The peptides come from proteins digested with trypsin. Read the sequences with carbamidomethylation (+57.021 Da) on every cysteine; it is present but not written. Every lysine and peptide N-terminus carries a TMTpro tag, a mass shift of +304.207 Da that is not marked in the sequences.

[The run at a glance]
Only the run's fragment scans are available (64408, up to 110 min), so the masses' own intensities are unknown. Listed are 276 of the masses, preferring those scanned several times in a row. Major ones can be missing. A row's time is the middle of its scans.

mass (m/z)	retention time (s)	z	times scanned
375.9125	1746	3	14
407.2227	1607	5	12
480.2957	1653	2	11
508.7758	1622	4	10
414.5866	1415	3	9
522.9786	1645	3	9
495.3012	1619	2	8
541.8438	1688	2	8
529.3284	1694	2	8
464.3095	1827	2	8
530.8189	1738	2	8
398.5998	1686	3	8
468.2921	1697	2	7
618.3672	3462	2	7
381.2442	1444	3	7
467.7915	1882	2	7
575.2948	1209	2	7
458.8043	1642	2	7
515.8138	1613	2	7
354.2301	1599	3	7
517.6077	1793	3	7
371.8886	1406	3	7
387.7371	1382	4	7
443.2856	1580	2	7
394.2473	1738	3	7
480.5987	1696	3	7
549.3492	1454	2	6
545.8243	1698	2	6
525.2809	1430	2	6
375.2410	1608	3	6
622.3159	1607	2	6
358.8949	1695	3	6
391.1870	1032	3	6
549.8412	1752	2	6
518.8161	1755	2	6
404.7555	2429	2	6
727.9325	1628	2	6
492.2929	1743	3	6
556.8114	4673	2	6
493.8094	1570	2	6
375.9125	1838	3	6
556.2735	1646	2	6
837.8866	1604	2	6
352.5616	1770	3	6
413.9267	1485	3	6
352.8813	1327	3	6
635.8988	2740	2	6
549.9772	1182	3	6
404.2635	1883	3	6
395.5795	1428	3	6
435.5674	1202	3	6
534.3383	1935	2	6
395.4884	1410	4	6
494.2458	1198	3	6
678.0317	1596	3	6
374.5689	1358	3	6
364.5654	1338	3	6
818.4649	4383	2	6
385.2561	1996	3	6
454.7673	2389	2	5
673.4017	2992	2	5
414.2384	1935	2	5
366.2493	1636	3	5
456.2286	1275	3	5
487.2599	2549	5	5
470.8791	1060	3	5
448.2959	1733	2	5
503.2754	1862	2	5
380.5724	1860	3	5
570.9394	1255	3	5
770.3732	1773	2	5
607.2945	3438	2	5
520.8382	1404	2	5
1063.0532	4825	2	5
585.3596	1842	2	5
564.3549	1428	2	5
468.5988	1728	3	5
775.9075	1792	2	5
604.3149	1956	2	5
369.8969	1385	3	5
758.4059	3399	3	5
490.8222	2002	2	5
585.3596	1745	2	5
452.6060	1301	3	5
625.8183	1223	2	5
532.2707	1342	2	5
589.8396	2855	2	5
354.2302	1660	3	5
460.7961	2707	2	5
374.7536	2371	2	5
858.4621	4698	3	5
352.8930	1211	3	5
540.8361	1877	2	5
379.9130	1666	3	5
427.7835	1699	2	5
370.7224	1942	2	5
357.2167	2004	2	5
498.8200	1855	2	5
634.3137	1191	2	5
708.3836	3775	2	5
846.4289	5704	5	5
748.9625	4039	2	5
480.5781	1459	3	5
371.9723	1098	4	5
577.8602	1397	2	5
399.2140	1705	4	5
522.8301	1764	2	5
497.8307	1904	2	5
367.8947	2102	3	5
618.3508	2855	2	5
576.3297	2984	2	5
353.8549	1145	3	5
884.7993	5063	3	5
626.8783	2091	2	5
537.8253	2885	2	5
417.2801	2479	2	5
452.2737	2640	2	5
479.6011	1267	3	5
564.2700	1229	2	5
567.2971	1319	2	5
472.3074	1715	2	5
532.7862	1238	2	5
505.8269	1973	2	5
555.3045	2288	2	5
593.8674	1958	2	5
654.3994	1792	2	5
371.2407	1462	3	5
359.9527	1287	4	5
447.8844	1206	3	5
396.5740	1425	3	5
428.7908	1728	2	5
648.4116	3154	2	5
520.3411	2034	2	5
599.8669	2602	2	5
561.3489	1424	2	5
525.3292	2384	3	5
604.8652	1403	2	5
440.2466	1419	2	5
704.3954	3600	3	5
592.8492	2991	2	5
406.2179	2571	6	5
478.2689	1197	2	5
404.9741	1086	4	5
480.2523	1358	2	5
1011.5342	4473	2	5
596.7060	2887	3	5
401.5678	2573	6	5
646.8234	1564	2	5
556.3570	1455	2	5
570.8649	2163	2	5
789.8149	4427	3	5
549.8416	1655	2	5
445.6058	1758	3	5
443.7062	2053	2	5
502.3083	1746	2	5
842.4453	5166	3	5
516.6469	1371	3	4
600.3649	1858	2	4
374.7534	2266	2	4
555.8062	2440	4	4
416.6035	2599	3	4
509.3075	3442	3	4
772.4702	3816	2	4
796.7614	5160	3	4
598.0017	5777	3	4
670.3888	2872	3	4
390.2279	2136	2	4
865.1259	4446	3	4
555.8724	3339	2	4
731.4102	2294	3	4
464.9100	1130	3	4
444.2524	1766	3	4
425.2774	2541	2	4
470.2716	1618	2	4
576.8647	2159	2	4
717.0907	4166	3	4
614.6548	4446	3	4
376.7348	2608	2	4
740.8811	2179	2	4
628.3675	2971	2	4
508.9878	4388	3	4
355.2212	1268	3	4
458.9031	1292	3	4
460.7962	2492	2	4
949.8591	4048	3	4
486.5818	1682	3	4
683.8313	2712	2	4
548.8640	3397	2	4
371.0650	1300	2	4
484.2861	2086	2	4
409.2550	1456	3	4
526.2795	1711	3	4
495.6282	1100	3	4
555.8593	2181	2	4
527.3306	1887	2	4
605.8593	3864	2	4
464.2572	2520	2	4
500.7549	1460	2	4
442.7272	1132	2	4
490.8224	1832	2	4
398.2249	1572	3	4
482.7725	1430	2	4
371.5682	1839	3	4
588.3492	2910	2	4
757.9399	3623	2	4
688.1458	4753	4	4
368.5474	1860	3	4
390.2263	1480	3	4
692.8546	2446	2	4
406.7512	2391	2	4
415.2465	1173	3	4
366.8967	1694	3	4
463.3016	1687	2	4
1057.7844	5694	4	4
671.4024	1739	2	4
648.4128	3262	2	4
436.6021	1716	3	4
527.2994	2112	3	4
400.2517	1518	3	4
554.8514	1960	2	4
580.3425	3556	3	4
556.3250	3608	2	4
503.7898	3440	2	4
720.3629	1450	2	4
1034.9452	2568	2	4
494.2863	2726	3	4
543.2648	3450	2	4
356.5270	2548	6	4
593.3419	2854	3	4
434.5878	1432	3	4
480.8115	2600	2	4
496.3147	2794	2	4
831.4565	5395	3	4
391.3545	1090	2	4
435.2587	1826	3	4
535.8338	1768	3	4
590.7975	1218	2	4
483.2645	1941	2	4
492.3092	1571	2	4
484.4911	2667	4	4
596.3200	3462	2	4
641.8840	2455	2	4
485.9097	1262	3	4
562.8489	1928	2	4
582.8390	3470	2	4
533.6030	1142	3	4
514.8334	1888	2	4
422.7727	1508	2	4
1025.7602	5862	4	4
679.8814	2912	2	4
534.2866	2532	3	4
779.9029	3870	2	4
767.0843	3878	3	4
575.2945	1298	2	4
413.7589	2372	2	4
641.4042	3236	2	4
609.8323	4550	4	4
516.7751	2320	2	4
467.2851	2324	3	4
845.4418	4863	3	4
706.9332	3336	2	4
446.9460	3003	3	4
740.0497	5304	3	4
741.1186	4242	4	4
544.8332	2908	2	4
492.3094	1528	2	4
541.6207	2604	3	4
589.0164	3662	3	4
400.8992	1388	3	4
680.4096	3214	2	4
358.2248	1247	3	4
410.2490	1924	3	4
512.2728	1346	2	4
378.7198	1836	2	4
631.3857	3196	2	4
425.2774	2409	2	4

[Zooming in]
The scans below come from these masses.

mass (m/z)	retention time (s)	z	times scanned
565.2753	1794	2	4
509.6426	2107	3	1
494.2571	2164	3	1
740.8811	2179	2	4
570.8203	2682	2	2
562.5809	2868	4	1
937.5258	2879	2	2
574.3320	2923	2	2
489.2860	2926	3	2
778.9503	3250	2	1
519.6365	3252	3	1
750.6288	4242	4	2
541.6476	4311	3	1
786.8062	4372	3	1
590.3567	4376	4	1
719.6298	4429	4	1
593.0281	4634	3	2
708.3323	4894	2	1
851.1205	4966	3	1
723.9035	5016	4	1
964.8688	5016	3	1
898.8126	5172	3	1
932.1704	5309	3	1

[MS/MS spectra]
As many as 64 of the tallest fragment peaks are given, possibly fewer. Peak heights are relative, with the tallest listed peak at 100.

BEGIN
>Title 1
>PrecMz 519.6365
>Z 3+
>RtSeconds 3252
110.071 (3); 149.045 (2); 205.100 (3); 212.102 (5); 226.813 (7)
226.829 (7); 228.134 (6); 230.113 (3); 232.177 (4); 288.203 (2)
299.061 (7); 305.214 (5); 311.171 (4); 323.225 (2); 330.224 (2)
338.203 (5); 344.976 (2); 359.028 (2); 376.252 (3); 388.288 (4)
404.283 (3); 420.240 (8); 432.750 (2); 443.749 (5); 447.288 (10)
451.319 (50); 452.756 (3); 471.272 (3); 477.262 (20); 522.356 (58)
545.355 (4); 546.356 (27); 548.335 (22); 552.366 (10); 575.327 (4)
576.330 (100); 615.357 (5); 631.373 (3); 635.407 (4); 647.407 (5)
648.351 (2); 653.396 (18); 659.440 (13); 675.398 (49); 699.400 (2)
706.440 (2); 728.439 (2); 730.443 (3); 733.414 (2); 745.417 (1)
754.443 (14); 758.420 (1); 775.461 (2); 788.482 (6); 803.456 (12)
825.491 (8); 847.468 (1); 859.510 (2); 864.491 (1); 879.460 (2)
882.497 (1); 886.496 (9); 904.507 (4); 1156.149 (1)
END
Identified fragments: 451.32 is y1 | 522.36 is y2 | 653.40 is y3 | 754.44 is y4 | 882.50 is y5 | 420.24 is b1 | 477.26 is b2 | 576.33 is b3 | 675.40 is b4 | 803.46 is b5 | 904.51 is b6 | 864.49 is y5-H2O | 432.75 is y5-H2O^2 | 886.50 is b6-H2O | 548.34 is a3 | 647.41 is a4 | 775.46 is a5 | 212.10 is int. QT-H2O | 228.13 is int. VQ | 230.11 is int. QT | 305.21 is whole tag
Matches:
1. DGVVQTMAK - almost certain, 99%

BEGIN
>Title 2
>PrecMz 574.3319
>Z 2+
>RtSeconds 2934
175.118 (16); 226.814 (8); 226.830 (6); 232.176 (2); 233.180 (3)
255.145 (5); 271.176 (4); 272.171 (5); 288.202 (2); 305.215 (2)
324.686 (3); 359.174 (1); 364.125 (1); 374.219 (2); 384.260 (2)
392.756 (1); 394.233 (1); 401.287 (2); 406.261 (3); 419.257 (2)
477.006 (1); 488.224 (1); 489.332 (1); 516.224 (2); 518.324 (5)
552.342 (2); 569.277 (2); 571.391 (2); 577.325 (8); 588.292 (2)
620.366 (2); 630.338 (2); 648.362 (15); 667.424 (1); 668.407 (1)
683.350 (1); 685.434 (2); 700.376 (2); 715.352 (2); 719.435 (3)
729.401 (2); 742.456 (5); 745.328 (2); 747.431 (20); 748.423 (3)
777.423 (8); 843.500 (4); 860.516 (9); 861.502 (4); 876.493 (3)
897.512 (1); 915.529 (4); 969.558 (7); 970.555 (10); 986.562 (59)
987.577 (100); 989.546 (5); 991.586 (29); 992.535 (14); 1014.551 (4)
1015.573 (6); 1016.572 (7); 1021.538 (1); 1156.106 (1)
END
Identified fragments: 175.12 is y1 | 272.17 is y2 | 630.34 is y5 | 729.40 is y6 | 419.26 is b1 | 518.32 is b2 | 777.42 is b4 | 876.49 is b5 | 255.15 is y2-NH3 | 305.22 is whole tag
Matches:
1. NVMQVPR - highly likely, 90%

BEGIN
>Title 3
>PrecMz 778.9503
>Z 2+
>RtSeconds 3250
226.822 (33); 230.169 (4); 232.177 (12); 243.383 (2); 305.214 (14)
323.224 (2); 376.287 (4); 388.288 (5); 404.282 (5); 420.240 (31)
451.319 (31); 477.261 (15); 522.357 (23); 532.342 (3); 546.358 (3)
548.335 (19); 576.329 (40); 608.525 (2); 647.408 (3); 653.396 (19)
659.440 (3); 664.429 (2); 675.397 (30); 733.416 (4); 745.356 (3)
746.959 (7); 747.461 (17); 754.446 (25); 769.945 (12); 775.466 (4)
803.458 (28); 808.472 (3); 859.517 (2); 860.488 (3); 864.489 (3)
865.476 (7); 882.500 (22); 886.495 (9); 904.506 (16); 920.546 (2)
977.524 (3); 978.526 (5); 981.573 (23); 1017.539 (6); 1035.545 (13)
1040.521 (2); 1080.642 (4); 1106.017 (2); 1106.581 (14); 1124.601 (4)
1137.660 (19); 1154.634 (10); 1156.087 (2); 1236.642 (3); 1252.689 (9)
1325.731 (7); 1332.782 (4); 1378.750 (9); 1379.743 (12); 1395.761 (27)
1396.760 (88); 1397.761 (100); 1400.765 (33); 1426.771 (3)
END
The same neutral mass as scan 1, at another charge and at about the same time. The peaks in common include that scan's b4, b5, b6, y1, y2, y3, y4 and y5.
Identified fragments: 451.32 is y1 | 522.36 is y2 | 653.40 is y3 | 754.45 is y4 | 882.50 is y5 | 981.57 is y6 | 1080.64 is y7 | 1137.66 is y8 | 420.24 is b1 | 477.26 is b2 | 576.33 is b3 | 675.40 is b4 | 803.46 is b5 | 904.51 is b6 | 1035.55 is b7 | 1106.58 is b8 | 864.49 is y5-H2O | 865.48 is y5-NH3 | 886.50 is b6-H2O | 1017.54 is b7-H2O | 548.34 is a3 | 647.41 is a4 | 775.47 is a5 | 769.95 is parent-H2O^2 | 305.21 is whole tag
Matches:
1. DGVVQTMAK - almost certain, 99%

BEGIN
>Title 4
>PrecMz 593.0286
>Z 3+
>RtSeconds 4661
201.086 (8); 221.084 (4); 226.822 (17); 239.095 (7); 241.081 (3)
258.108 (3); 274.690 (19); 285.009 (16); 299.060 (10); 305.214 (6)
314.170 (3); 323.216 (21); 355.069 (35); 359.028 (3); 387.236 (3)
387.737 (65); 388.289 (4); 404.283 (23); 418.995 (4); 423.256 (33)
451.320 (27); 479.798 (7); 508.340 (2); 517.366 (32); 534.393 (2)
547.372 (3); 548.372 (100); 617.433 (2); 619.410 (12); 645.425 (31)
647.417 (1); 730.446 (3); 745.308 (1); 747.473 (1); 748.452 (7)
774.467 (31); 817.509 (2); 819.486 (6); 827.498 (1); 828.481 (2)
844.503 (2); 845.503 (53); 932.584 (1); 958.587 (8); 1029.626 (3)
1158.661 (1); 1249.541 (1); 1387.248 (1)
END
Identified fragments: 451.32 is y1 | 548.37 is y2 | 274.69 is y2^2 | 619.41 is y3 | 748.45 is y4 | 819.49 is y5 | 404.28 is b1 | 517.37 is b2 | 645.43 is b3 | 774.47 is b4 | 845.50 is b5 | 958.59 is b6 | 1029.63 is b7 | 1158.66 is b8 | 730.45 is y4-H2O | 827.50 is b5-H2O | 828.48 is b5-NH3 | 617.43 is a3 | 817.51 is a5 | 201.09 is int. EA | 258.11 is int. QE | 314.17 is int. EAL | 305.21 is whole tag
Matches:
1. VLQEALAEAPK - almost certain, 99%

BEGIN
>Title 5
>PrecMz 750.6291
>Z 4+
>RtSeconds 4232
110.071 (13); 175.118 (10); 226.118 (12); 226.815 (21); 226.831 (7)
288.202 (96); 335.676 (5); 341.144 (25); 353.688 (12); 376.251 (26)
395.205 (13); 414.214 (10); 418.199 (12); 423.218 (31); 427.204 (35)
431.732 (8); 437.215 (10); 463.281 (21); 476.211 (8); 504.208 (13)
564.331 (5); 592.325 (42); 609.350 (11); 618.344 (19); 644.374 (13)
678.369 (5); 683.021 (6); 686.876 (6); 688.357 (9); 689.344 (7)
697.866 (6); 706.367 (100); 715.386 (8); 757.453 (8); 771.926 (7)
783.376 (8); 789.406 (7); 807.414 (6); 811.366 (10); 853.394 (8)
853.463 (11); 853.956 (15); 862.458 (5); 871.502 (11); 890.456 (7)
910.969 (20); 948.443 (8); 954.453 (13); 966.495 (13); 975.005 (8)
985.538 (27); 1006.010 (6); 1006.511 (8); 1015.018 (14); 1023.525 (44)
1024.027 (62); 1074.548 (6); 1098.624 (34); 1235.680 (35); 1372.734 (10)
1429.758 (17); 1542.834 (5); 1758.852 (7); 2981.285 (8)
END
Identified fragments: 175.12 is y1 | 288.20 is y2 | 644.37 is y5 | 757.45 is y6 | 871.50 is y7 | 985.54 is y8 | 1098.62 is y9 | 1235.68 is y10 | 618.34 is y10^2 | 1372.73 is y11 | 686.88 is y11^2 | 1429.76 is y12 | 715.39 is y12^2 | 1542.83 is y13 | 771.93 is y13^2 | 853.46 is y14^2 | 910.97 is y15^2 | 975.01 is y16^2 | 1023.53 is y17^2 | 376.25 is b1 | 463.28 is b2 | 592.33 is b3 | 706.37 is b4 | 853.39 is b5 | 954.45 is b6 | 966.50 is y16-NH3^2 | 1015.02 is y17-NH3^2 | 688.36 is b4-H2O | 689.34 is b4-NH3 | 789.41 is b5-CH4SO | 890.46 is b6-CH4SO | 564.33 is a3 | 678.37 is a4 | 226.12 is int. PQ | 341.14 is int. PQD | 504.21 is int. PQDY | 110.07 is imm H | 1024.03 is y17^2 iso1
Matches:
1. ASENM(ox)TPQDYIGHHLNNLQLDLR - almost certain, 99%

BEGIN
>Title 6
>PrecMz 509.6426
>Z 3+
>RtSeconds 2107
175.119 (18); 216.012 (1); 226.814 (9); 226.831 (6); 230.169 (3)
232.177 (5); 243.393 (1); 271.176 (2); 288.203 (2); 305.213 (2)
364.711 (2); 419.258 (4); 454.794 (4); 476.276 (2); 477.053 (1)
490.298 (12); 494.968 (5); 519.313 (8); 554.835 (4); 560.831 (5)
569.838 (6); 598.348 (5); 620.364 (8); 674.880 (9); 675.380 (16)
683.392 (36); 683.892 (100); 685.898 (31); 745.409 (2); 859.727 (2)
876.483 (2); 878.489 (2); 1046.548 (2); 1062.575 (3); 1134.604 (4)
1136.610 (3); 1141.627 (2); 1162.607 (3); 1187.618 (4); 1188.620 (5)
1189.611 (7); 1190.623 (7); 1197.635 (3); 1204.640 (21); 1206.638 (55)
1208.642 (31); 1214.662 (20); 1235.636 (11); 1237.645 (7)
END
Identified fragments: 175.12 is y1 | 288.20 is y2 | 490.30 is y4 | 554.84 is y7^2 | 419.26 is b1 | 476.28 is b2 | 454.79 is b3^2 | 519.31 is b4^2 | 569.84 is b5^2 | 620.36 is b6^2 | 271.18 is y2-NH3 | 560.83 is b5-H2O^2 | 305.21 is whole tag
Matches:
1. NGKETTLR - highly likely, 90%

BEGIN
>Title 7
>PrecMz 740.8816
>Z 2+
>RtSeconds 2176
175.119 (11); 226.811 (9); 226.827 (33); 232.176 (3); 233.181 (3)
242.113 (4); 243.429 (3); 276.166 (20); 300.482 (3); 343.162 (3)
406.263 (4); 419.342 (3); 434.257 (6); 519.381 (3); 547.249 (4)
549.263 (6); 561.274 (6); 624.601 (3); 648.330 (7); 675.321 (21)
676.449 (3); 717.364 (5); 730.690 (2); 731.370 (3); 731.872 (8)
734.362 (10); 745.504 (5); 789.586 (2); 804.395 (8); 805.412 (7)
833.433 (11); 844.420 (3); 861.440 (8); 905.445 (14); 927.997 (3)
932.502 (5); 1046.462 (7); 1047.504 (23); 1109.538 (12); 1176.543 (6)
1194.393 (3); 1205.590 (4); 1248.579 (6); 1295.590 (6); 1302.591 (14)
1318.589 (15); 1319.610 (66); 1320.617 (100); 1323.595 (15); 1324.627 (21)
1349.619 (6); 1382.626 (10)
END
Identified fragments: 175.12 is y1 | 276.17 is y2 | 549.26 is y5 | 648.33 is y6 | 861.44 is y8 | 1047.50 is y10 | 434.26 is b1 | 734.36 is b4 | 833.43 is b5 | 932.50 is b6 | 1205.59 is b9 | 844.42 is y8-NH3 | 406.26 is a1 | 731.87 is parent-H2O^2 | 343.16 is int. ENV
Matches:
1. EGENVVGSETR - almost certain, 99%

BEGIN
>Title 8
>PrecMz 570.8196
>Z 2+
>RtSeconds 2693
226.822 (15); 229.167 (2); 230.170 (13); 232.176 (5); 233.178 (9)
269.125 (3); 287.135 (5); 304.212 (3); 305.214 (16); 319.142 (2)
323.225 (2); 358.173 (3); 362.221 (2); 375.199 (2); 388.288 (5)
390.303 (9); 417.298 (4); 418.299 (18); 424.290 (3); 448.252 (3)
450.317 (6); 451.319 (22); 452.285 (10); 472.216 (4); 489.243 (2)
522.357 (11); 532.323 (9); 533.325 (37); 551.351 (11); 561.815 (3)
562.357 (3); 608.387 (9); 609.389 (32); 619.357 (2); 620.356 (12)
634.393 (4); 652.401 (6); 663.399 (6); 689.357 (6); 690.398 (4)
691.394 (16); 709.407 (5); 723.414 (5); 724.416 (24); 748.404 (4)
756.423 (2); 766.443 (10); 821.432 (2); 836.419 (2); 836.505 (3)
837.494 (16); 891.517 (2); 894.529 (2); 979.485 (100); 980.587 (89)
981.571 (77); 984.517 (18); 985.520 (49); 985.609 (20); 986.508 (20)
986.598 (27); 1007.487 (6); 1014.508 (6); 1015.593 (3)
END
Identified fragments: 489.24 is y4 | 689.36 is y6 | 452.29 is b1 | 652.40 is b3 | 287.14 is y2-NH3 | 472.22 is y4-NH3 | 634.39 is b3-H2O | 424.29 is a1 | 561.82 is parent-H2O^2 | 305.21 is whole tag
Matches:
1. FSLANER - less likely, 20%
2. FSLNAER - less likely, 15%
3. something else - more likely than not, 65%
The peaks leave doubt about the order of one residue pair.

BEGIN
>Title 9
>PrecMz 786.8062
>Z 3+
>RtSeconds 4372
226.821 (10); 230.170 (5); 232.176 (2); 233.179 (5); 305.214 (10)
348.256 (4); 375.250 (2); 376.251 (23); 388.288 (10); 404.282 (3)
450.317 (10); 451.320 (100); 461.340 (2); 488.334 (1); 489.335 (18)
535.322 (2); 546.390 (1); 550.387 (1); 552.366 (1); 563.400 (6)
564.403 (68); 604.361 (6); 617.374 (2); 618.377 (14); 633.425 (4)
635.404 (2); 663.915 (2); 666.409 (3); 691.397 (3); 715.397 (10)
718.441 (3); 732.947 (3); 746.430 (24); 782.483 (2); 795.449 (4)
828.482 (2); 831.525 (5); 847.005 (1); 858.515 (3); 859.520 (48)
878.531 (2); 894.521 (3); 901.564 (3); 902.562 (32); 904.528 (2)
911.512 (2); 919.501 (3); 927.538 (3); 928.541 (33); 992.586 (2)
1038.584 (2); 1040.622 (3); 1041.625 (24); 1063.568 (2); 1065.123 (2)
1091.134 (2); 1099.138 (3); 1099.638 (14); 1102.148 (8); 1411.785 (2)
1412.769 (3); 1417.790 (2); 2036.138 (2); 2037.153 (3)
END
Identified fragments: 451.32 is y1 | 552.37 is y2 | 666.41 is y3 | 795.45 is y4 | 894.52 is y5 | 663.92 is y6^2 | 376.25 is b1 | 489.34 is b2 | 604.36 is b3 | 691.40 is b4 | 919.50 is b6 | 732.95 is b8^2 | 782.48 is b9^2 | 847.01 is b10^2 | 348.26 is a1 | 461.34 is a2 | 305.21 is whole tag
Matches:
1. ALDSVELKVENTK - almost certain, 99%

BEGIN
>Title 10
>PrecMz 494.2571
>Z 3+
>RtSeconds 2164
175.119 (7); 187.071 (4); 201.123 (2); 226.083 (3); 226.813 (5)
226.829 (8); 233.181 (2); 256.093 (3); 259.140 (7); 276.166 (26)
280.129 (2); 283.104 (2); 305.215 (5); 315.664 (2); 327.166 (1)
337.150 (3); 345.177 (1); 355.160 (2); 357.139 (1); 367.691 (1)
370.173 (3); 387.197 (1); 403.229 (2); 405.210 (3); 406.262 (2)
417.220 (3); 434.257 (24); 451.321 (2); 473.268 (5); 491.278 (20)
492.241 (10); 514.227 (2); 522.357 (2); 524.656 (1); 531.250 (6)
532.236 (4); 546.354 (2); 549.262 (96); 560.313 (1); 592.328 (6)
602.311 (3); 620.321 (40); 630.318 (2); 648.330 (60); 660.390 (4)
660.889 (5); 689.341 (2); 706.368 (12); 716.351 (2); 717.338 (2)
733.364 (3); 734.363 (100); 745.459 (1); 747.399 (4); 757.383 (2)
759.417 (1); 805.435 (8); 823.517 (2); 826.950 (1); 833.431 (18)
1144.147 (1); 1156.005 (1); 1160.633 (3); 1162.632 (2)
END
The same neutral mass as scan 7, at another charge and at about the same time. The peaks in common include scan 7's b1, b4, b5, y1, y2, y5 and y6.
Identified fragments: 175.12 is y1 | 276.17 is y2 | 405.21 is y3 | 492.24 is y4 | 549.26 is y5 | 648.33 is y6 | 747.40 is y7 | 434.26 is b1 | 491.28 is b2 | 620.32 is b3 | 734.36 is b4 | 833.43 is b5 | 259.14 is y2-NH3 | 387.20 is y3-H2O | 531.25 is y5-H2O | 532.24 is y5-NH3 | 630.32 is y6-H2O | 315.66 is y6-H2O^2 | 473.27 is b2-H2O | 602.31 is b3-H2O | 716.35 is b4-H2O | 717.34 is b4-NH3 | 406.26 is a1 | 592.33 is a3 | 706.37 is a4 | 805.44 is a5 | 187.07 is int. GE | 305.22 is whole tag
Matches:
1. EGENVVGSETR - almost certain, 99%

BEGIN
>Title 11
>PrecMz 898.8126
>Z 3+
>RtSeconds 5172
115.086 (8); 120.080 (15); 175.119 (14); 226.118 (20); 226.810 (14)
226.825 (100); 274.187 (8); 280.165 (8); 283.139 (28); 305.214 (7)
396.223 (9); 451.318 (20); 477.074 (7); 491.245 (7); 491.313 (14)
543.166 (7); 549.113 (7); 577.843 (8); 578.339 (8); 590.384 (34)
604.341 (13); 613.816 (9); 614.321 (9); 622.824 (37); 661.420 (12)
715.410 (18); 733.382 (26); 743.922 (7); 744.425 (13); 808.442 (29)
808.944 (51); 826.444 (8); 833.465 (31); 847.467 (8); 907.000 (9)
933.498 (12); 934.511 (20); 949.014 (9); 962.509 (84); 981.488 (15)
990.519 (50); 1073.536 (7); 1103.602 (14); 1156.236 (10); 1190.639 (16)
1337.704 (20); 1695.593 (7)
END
Identified fragments: 175.12 is y1 | 274.19 is y2 | 604.34 is y6 | 733.38 is y7 | 933.50 is y9 | 990.52 is y10 | 1103.60 is y11 | 1190.64 is y12 | 1337.70 is y13 | 491.31 is b2 | 590.38 is b3 | 661.42 is b4 | 833.47 is b6 | 962.51 is b7 | 934.51 is a7 | 226.12 is int. PQ | 283.14 is int. PQG | 396.22 is int. PQGL | 120.08 is imm F | 305.21 is whole tag
Matches:
1. SVVAGDEPQGLFSLGSLESTAAVR - almost certain, 99%

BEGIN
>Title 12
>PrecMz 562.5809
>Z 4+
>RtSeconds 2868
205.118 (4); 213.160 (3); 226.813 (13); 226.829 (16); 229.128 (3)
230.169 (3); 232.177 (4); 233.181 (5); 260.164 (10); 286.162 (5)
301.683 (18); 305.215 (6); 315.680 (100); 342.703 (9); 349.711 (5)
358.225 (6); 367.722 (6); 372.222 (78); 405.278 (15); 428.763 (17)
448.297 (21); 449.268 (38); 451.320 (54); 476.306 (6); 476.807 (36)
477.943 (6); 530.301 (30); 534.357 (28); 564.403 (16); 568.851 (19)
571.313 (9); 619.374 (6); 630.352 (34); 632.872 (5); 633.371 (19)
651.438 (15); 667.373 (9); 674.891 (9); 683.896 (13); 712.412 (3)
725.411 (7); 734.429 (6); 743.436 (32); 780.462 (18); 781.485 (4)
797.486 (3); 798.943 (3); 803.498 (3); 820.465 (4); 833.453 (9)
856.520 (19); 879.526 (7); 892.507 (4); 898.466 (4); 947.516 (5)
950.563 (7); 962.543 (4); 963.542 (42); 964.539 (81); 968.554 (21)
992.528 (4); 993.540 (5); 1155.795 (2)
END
Identified fragments: 451.32 is y1 | 564.40 is y2 | 651.44 is y3 | 448.30 is b3^2 | 476.81 is b4^2 | 568.85 is b6^2 | 633.37 is b7^2 | 683.90 is b8^2 | 798.94 is b10^2 | 674.89 is b8-H2O^2 | 725.41 is b9-H2O^2 | 833.45 is b11-H2O^2 | 305.22 is whole tag
Matches:
1. TGKGPSETTESLK - almost certain, 99%

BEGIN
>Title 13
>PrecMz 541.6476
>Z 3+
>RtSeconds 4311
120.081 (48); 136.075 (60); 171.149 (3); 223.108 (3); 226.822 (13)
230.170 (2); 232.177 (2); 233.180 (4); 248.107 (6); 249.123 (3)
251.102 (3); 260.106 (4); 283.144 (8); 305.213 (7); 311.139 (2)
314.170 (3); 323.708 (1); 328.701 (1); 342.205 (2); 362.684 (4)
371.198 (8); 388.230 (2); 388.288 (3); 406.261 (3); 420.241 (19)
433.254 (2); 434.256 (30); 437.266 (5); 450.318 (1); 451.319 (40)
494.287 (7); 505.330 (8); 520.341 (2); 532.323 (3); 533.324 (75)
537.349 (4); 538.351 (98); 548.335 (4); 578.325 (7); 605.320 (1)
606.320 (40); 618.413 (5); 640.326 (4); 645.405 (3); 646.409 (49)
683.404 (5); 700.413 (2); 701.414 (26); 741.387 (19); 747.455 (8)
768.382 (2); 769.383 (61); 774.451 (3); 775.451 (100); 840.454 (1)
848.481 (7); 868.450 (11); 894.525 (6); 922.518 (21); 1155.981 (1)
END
Identified fragments: 451.32 is y1 | 538.35 is y2 | 701.41 is y3 | 848.48 is y4 | 434.26 is b1 | 533.32 is b2 | 646.41 is b3 | 775.45 is b4 | 922.52 is b5 | 520.34 is y2-H2O | 683.40 is y3-H2O | 342.21 is y3-H2O^2 | 406.26 is a1 | 505.33 is a2 | 618.41 is a3 | 747.46 is a4 | 894.53 is a5 | 223.11 is int. YS-CO | 251.10 is int. YS | 283.14 is int. FY-CO | 311.14 is int. FY | 120.08 is imm F | 136.08 is imm Y | 305.21 is whole tag
Matches:
1. EVIEFYSK - almost certain, 99%

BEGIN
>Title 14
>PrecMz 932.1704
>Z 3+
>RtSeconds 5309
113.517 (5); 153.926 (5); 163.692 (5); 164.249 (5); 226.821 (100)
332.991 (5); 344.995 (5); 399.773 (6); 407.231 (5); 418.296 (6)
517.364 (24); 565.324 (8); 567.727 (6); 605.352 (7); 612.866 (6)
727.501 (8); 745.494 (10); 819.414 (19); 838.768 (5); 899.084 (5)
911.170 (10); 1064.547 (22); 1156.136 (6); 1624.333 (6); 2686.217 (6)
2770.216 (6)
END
Identified fragments: 1064.55 is y9 | 418.30 is b1 | 517.36 is b2 | 727.50 is b4
Matches:
1. IVPLADDTILDLM(ox)PQVEIDAHR - about even, 60%
2. something else - about even, 40%

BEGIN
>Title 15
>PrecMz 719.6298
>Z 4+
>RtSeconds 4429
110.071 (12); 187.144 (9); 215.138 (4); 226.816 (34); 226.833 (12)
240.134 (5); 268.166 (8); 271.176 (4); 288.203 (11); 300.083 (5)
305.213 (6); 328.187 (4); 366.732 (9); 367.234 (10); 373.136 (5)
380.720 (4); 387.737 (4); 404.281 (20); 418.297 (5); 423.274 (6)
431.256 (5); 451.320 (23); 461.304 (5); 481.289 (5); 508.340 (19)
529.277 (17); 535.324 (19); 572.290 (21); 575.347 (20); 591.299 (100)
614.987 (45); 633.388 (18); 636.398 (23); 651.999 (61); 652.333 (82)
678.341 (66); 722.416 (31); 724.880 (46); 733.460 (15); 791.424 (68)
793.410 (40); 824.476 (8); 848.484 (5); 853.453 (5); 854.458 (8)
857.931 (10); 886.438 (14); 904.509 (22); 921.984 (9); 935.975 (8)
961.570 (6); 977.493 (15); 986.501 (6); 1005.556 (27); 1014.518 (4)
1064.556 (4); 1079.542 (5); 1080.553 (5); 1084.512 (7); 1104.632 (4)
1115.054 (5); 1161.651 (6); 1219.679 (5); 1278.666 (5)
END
Identified fragments: 288.20 is y2 | 678.34 is y6 | 791.42 is y7 | 904.51 is y8 | 1005.56 is y9 | 1104.63 is y10 | 1161.65 is y11 | 1014.52 is y18^2 | 404.28 is b1 | 535.32 is b2 | 848.48 is b5 | 724.88 is b10^2 | 793.41 is b11^2 | 529.28 is b11^3 | 857.93 is b12^2 | 572.29 is b12^3 | 886.44 is b13^2 | 935.98 is b14^2 | 986.50 is b15^2 | 271.18 is y2-NH3 | 977.49 is b15-H2O^2 | 187.14 is int. TI-CO | 215.14 is int. TI | 110.07 is imm H | 305.21 is whole tag
Matches:
1. VMLAEAM(ox)RPEHEGVTILSSSELR - more likely than not, 80%
2. VMLAESMRPEHEGVTILSSSELR - less likely, 10%
More than one sequence is compatible with the scan.

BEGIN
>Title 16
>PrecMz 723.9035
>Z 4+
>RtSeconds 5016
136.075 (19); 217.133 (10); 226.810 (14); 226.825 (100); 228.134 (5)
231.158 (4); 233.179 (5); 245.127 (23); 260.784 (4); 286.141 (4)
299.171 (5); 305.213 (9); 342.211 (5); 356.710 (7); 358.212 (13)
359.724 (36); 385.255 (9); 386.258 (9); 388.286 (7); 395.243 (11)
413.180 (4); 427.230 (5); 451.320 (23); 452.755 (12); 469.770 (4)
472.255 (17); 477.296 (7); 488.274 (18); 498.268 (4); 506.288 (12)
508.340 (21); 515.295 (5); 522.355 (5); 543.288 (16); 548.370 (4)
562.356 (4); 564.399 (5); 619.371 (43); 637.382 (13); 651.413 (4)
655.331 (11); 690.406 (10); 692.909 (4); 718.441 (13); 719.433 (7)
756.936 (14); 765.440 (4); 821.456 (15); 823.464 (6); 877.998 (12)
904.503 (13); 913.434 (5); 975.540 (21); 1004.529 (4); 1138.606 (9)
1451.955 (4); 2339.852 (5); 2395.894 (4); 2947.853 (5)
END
Identified fragments: 451.32 is y1 | 508.34 is y2 | 637.38 is y3 | 823.46 is y4 | 692.91 is y6^2 | 756.94 is y8^2 | 821.46 is y9^2 | 878.00 is y10^2 | 506.29 is b2 | 619.37 is b3 | 718.44 is b4 | 904.50 is b6 | 975.54 is b7 | 1138.61 is b8 | 488.27 is b2-H2O | 286.14 is int. VAD | 690.41 is int. EGAK | 136.08 is imm Y | 305.21 is whole tag
Matches:
1. SNLVADAYLEGAKEWEGK - almost certain, 99%

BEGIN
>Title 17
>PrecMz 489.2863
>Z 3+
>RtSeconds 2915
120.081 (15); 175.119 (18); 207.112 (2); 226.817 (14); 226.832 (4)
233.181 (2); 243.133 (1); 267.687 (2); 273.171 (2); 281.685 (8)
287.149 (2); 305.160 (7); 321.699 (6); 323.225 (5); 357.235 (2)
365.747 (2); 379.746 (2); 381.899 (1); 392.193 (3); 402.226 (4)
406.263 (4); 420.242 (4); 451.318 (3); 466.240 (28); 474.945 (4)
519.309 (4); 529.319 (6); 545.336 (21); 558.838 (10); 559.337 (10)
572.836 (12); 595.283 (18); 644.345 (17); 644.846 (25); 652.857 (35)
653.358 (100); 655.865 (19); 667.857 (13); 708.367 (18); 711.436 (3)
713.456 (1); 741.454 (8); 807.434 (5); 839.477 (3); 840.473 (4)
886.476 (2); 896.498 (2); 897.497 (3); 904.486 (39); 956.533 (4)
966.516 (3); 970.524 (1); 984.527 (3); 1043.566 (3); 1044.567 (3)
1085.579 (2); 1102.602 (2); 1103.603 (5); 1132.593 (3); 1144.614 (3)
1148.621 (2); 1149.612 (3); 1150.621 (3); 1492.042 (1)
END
Identified fragments: 175.12 is y1 | 466.24 is y4 | 595.28 is y5 | 708.37 is y6 | 807.43 is y7 | 904.49 is y8 | 406.26 is b1 | 281.69 is b2^2 | 379.75 is b4^2 | 529.32 is b7^2 | 572.84 is b8^2 | 305.16 is y2-NH3 | 392.19 is y3-NH3 | 886.48 is y8-H2O | 1043.57 is y9-NH3 | 545.34 is b2-NH3 | 273.17 is b2-NH3^2 | 321.70 is b3-NH3^2 | 741.45 is b4-NH3 | 120.08 is imm F | 1044.57 is y9-NH3 iso1
Matches:
1. TRPVLEGSFR - almost certain, 99%

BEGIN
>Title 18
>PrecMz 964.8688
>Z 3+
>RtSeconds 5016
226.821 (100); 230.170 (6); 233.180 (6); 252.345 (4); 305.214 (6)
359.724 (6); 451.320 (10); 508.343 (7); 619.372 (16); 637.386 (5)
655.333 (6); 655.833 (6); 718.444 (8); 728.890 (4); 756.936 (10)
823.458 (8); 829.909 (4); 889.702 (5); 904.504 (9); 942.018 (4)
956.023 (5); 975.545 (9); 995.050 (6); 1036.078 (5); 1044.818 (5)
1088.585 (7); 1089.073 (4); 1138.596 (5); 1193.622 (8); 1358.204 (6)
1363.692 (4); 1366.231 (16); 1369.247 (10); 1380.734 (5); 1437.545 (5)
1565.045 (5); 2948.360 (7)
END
The same neutral mass as scan 16, at another charge and at about the same time. The peaks in common include scan 16's b6, b7, b8, y1, y2, y3, y4 and y8^2.
Identified fragments: 451.32 is y1 | 508.34 is y2 | 637.39 is y3 | 823.46 is y4 | 756.94 is y8^2 | 995.05 is y12^2 | 619.37 is b3 | 718.44 is b4 | 904.50 is b6 | 975.55 is b7 | 1138.60 is b8 | 1380.73 is b10 | 1363.69 is b10-NH3 | 305.21 is whole tag
Matches:
1. SNLVADAYLEGAKEWEGK - almost certain, 99%

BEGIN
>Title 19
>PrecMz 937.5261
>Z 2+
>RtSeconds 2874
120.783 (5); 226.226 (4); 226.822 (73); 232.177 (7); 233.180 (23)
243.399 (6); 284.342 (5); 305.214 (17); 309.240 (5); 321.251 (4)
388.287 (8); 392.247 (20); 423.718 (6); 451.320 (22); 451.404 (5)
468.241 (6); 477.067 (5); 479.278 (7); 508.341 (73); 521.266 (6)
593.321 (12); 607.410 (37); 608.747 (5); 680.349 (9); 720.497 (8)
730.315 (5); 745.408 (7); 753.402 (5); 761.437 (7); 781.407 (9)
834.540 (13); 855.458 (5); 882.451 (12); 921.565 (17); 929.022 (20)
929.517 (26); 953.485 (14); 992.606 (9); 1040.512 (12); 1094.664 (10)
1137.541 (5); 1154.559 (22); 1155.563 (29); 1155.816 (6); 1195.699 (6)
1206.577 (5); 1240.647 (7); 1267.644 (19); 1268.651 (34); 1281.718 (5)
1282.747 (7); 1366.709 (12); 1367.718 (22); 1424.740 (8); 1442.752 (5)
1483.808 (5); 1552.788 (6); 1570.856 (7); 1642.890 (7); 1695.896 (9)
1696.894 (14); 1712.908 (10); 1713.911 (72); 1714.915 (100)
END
Identified fragments: 451.32 is y1 | 508.34 is y2 | 607.41 is y3 | 720.50 is y4 | 834.54 is y5 | 921.57 is y6 | 992.61 is y7 | 392.25 is b1 | 479.28 is b2 | 593.32 is b3 | 680.35 is b4 | 781.41 is b5 | 882.45 is b6 | 953.49 is b7 | 1040.51 is b8 | 1154.56 is b9 | 1267.64 is b10 | 1366.71 is b11 | 1137.54 is b9-NH3 | 753.40 is a5 | 929.02 is parent-NH3^2 | 305.21 is whole tag | 929.52 is parent-NH3^2 iso1 | 1155.56 is b9 iso1
Matches:
1. SSNSTTASNIVGK - almost certain, 99%

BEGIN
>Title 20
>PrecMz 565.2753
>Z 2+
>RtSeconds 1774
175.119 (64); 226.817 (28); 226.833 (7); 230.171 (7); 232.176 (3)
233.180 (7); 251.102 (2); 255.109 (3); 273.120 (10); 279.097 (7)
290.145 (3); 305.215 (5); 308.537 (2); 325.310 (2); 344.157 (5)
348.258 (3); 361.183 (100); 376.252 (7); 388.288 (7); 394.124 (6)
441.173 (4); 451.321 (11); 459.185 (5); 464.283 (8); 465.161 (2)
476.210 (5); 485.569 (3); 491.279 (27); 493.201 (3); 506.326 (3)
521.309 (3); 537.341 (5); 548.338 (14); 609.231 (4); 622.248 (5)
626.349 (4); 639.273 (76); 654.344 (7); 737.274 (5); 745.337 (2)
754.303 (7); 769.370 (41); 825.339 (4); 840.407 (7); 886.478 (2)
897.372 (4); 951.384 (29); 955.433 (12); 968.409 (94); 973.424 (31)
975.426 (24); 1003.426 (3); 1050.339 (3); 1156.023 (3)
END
Identified fragments: 175.12 is y1 | 290.15 is y2 | 361.18 is y3 | 476.21 is y4 | 639.27 is y5 | 754.30 is y6 | 376.25 is b1 | 491.28 is b2 | 654.34 is b3 | 769.37 is b4 | 840.41 is b5 | 955.43 is b6 | 273.12 is y2-NH3 | 344.16 is y3-NH3 | 459.19 is y4-NH3 | 622.25 is y5-NH3 | 737.27 is y6-NH3 | 348.26 is a1 | 626.35 is a3 | 251.10 is int. DY-CO | 279.10 is int. DY | 394.12 is int. DYD | 465.16 is int. DYDA | 305.22 is whole tag
Matches:
1. ADYDADR - almost certain, 99%

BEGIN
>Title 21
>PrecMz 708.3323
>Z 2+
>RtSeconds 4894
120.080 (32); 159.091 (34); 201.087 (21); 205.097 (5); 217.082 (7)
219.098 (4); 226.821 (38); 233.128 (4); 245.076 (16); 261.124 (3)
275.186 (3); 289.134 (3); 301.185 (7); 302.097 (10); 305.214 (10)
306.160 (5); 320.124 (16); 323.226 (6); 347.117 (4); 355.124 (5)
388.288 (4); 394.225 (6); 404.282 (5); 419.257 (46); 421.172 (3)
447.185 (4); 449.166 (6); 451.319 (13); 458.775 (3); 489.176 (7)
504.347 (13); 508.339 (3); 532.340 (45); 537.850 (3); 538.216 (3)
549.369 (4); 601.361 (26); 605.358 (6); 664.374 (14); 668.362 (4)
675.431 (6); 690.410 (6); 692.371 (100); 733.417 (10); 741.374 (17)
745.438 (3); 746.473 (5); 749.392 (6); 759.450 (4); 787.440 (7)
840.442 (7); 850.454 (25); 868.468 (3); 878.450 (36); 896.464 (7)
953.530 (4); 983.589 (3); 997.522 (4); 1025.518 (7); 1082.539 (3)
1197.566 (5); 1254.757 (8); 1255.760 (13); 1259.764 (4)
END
Identified fragments: 219.10 is y2 | 538.22 is y5 | 419.26 is b1 | 532.34 is b2 | 692.37 is b3 | 878.45 is b4 | 1025.52 is b5 | 1082.54 is b6 | 1197.57 is b7 | 201.09 is y2-H2O | 504.35 is a2 | 664.37 is a3 | 850.45 is a4 | 997.52 is a5 | 205.10 is int. FG | 217.08 is int. DE-CO | 245.08 is int. DE | 302.10 is int. GDE | 320.12 is int. FGD | 347.12 is int. CW | 449.17 is int. FGDE | 120.08 is imm F | 159.09 is imm W | 305.21 is whole tag
Matches:
1. NICWFGDEA - almost certain, 99%

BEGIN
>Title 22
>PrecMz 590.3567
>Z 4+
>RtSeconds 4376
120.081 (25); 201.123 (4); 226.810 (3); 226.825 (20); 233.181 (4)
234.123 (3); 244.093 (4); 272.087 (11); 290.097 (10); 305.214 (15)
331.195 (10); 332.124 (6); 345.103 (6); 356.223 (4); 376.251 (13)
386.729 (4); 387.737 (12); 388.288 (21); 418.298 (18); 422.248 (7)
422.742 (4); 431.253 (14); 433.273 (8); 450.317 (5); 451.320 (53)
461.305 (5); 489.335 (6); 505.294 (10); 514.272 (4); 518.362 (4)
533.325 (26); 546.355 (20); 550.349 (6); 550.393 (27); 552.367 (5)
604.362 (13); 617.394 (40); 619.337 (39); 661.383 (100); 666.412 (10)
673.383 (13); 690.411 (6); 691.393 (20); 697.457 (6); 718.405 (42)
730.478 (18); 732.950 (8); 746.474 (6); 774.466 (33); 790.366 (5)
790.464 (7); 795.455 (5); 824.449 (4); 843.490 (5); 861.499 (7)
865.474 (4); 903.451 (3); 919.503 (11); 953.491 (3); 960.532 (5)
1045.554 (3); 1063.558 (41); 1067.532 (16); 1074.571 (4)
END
The same neutral mass as scan 9, in a different charge state and at about the same time. The peaks in common include scan 9's b3, b4, b6, b8^2, y1, y2, y3 and y4.
Identified fragments: 451.32 is y1 | 552.37 is y2 | 666.41 is y3 | 795.46 is y4 | 376.25 is b1 | 489.34 is b2 | 604.36 is b3 | 691.39 is b4 | 790.46 is b5 | 919.50 is b6 | 732.95 is b8^2 | 673.38 is b4-H2O | 305.21 is whole tag
Matches:
1. ALDSVELKVENTK - almost certain, 99%

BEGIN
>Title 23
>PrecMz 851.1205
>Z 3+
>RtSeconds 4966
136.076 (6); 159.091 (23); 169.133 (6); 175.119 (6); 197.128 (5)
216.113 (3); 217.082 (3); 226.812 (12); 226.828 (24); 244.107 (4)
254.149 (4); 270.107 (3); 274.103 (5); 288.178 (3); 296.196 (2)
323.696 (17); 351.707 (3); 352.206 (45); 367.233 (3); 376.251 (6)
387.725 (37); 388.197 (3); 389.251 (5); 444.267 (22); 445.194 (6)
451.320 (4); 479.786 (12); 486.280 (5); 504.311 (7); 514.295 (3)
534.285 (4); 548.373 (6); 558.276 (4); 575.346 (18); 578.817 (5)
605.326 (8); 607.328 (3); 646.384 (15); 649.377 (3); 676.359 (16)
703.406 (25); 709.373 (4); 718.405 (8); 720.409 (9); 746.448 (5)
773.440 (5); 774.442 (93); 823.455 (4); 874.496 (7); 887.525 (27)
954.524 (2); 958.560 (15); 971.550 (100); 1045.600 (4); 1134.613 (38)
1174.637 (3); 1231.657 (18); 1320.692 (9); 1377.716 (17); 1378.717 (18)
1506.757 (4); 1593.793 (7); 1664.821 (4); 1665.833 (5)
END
Identified fragments: 175.12 is y1 | 389.25 is y3 | 605.33 is y5 | 676.36 is y6 | 874.50 is y8 | 971.55 is y9 | 486.28 is y9^2 | 1134.61 is y10 | 1320.69 is y11 | 1377.72 is y12 | 1506.76 is y13 | 1593.79 is y14 | 1664.82 is y15 | 376.25 is b1 | 504.31 is b2 | 575.35 is b3 | 646.38 is b4 | 703.41 is b5 | 774.44 is b6 | 887.53 is b7 | 958.56 is b8 | 1045.60 is b9 | 1174.64 is b10 | 1231.66 is b11 | 954.52 is y9-NH3 | 746.45 is a6 | 169.13 is int. PV-CO | 197.13 is int. PV | 216.11 is int. GW-CO | 217.08 is int. SE | 244.11 is int. GW | 274.10 is int. SEG | 296.20 is int. PVV | 367.23 is int. PVVA | 136.08 is imm Y | 159.09 is imm W | 1378.72 is y12 iso1 | 1665.83 is y15 iso1
Matches:
1. AQAAGAIASEGWYPVVASETIR - almost certain, 99%

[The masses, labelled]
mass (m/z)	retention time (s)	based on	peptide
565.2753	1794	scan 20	ADYDADR
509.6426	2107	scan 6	NGKETTLR
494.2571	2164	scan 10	EGENVVGSETR
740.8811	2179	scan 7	EGENVVGSETR
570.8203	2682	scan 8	FSLANER (only a guess)
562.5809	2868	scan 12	TGKGPSETTESLK
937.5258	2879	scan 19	SSNSTTASNIVGK
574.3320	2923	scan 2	NVMQVPR
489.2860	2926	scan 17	TRPVLEGSFR
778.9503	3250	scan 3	DGVVQTMAK
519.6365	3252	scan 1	DGVVQTMAK
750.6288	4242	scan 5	ASENM(ox)TPQDYIGHHLNNLQLDLR
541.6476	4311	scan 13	EVIEFYSK
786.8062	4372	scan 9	ALDSVELKVENTK
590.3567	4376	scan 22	ALDSVELKVENTK
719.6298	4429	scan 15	VMLAEAM(ox)RPEHEGVTILSSSELR (uncertain)
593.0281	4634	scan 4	VLQEALAEAPK
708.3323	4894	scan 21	NICWFGDEA
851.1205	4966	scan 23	AQAAGAIASEGWYPVVASETIR
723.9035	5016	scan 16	SNLVADAYLEGAKEWEGK
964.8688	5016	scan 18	SNLVADAYLEGAKEWEGK
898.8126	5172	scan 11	SVVAGDEPQGLFSLGSLESTAAVR
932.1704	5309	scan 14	IVPLADDTILDLM(ox)PQVEIDAHR (uncertain)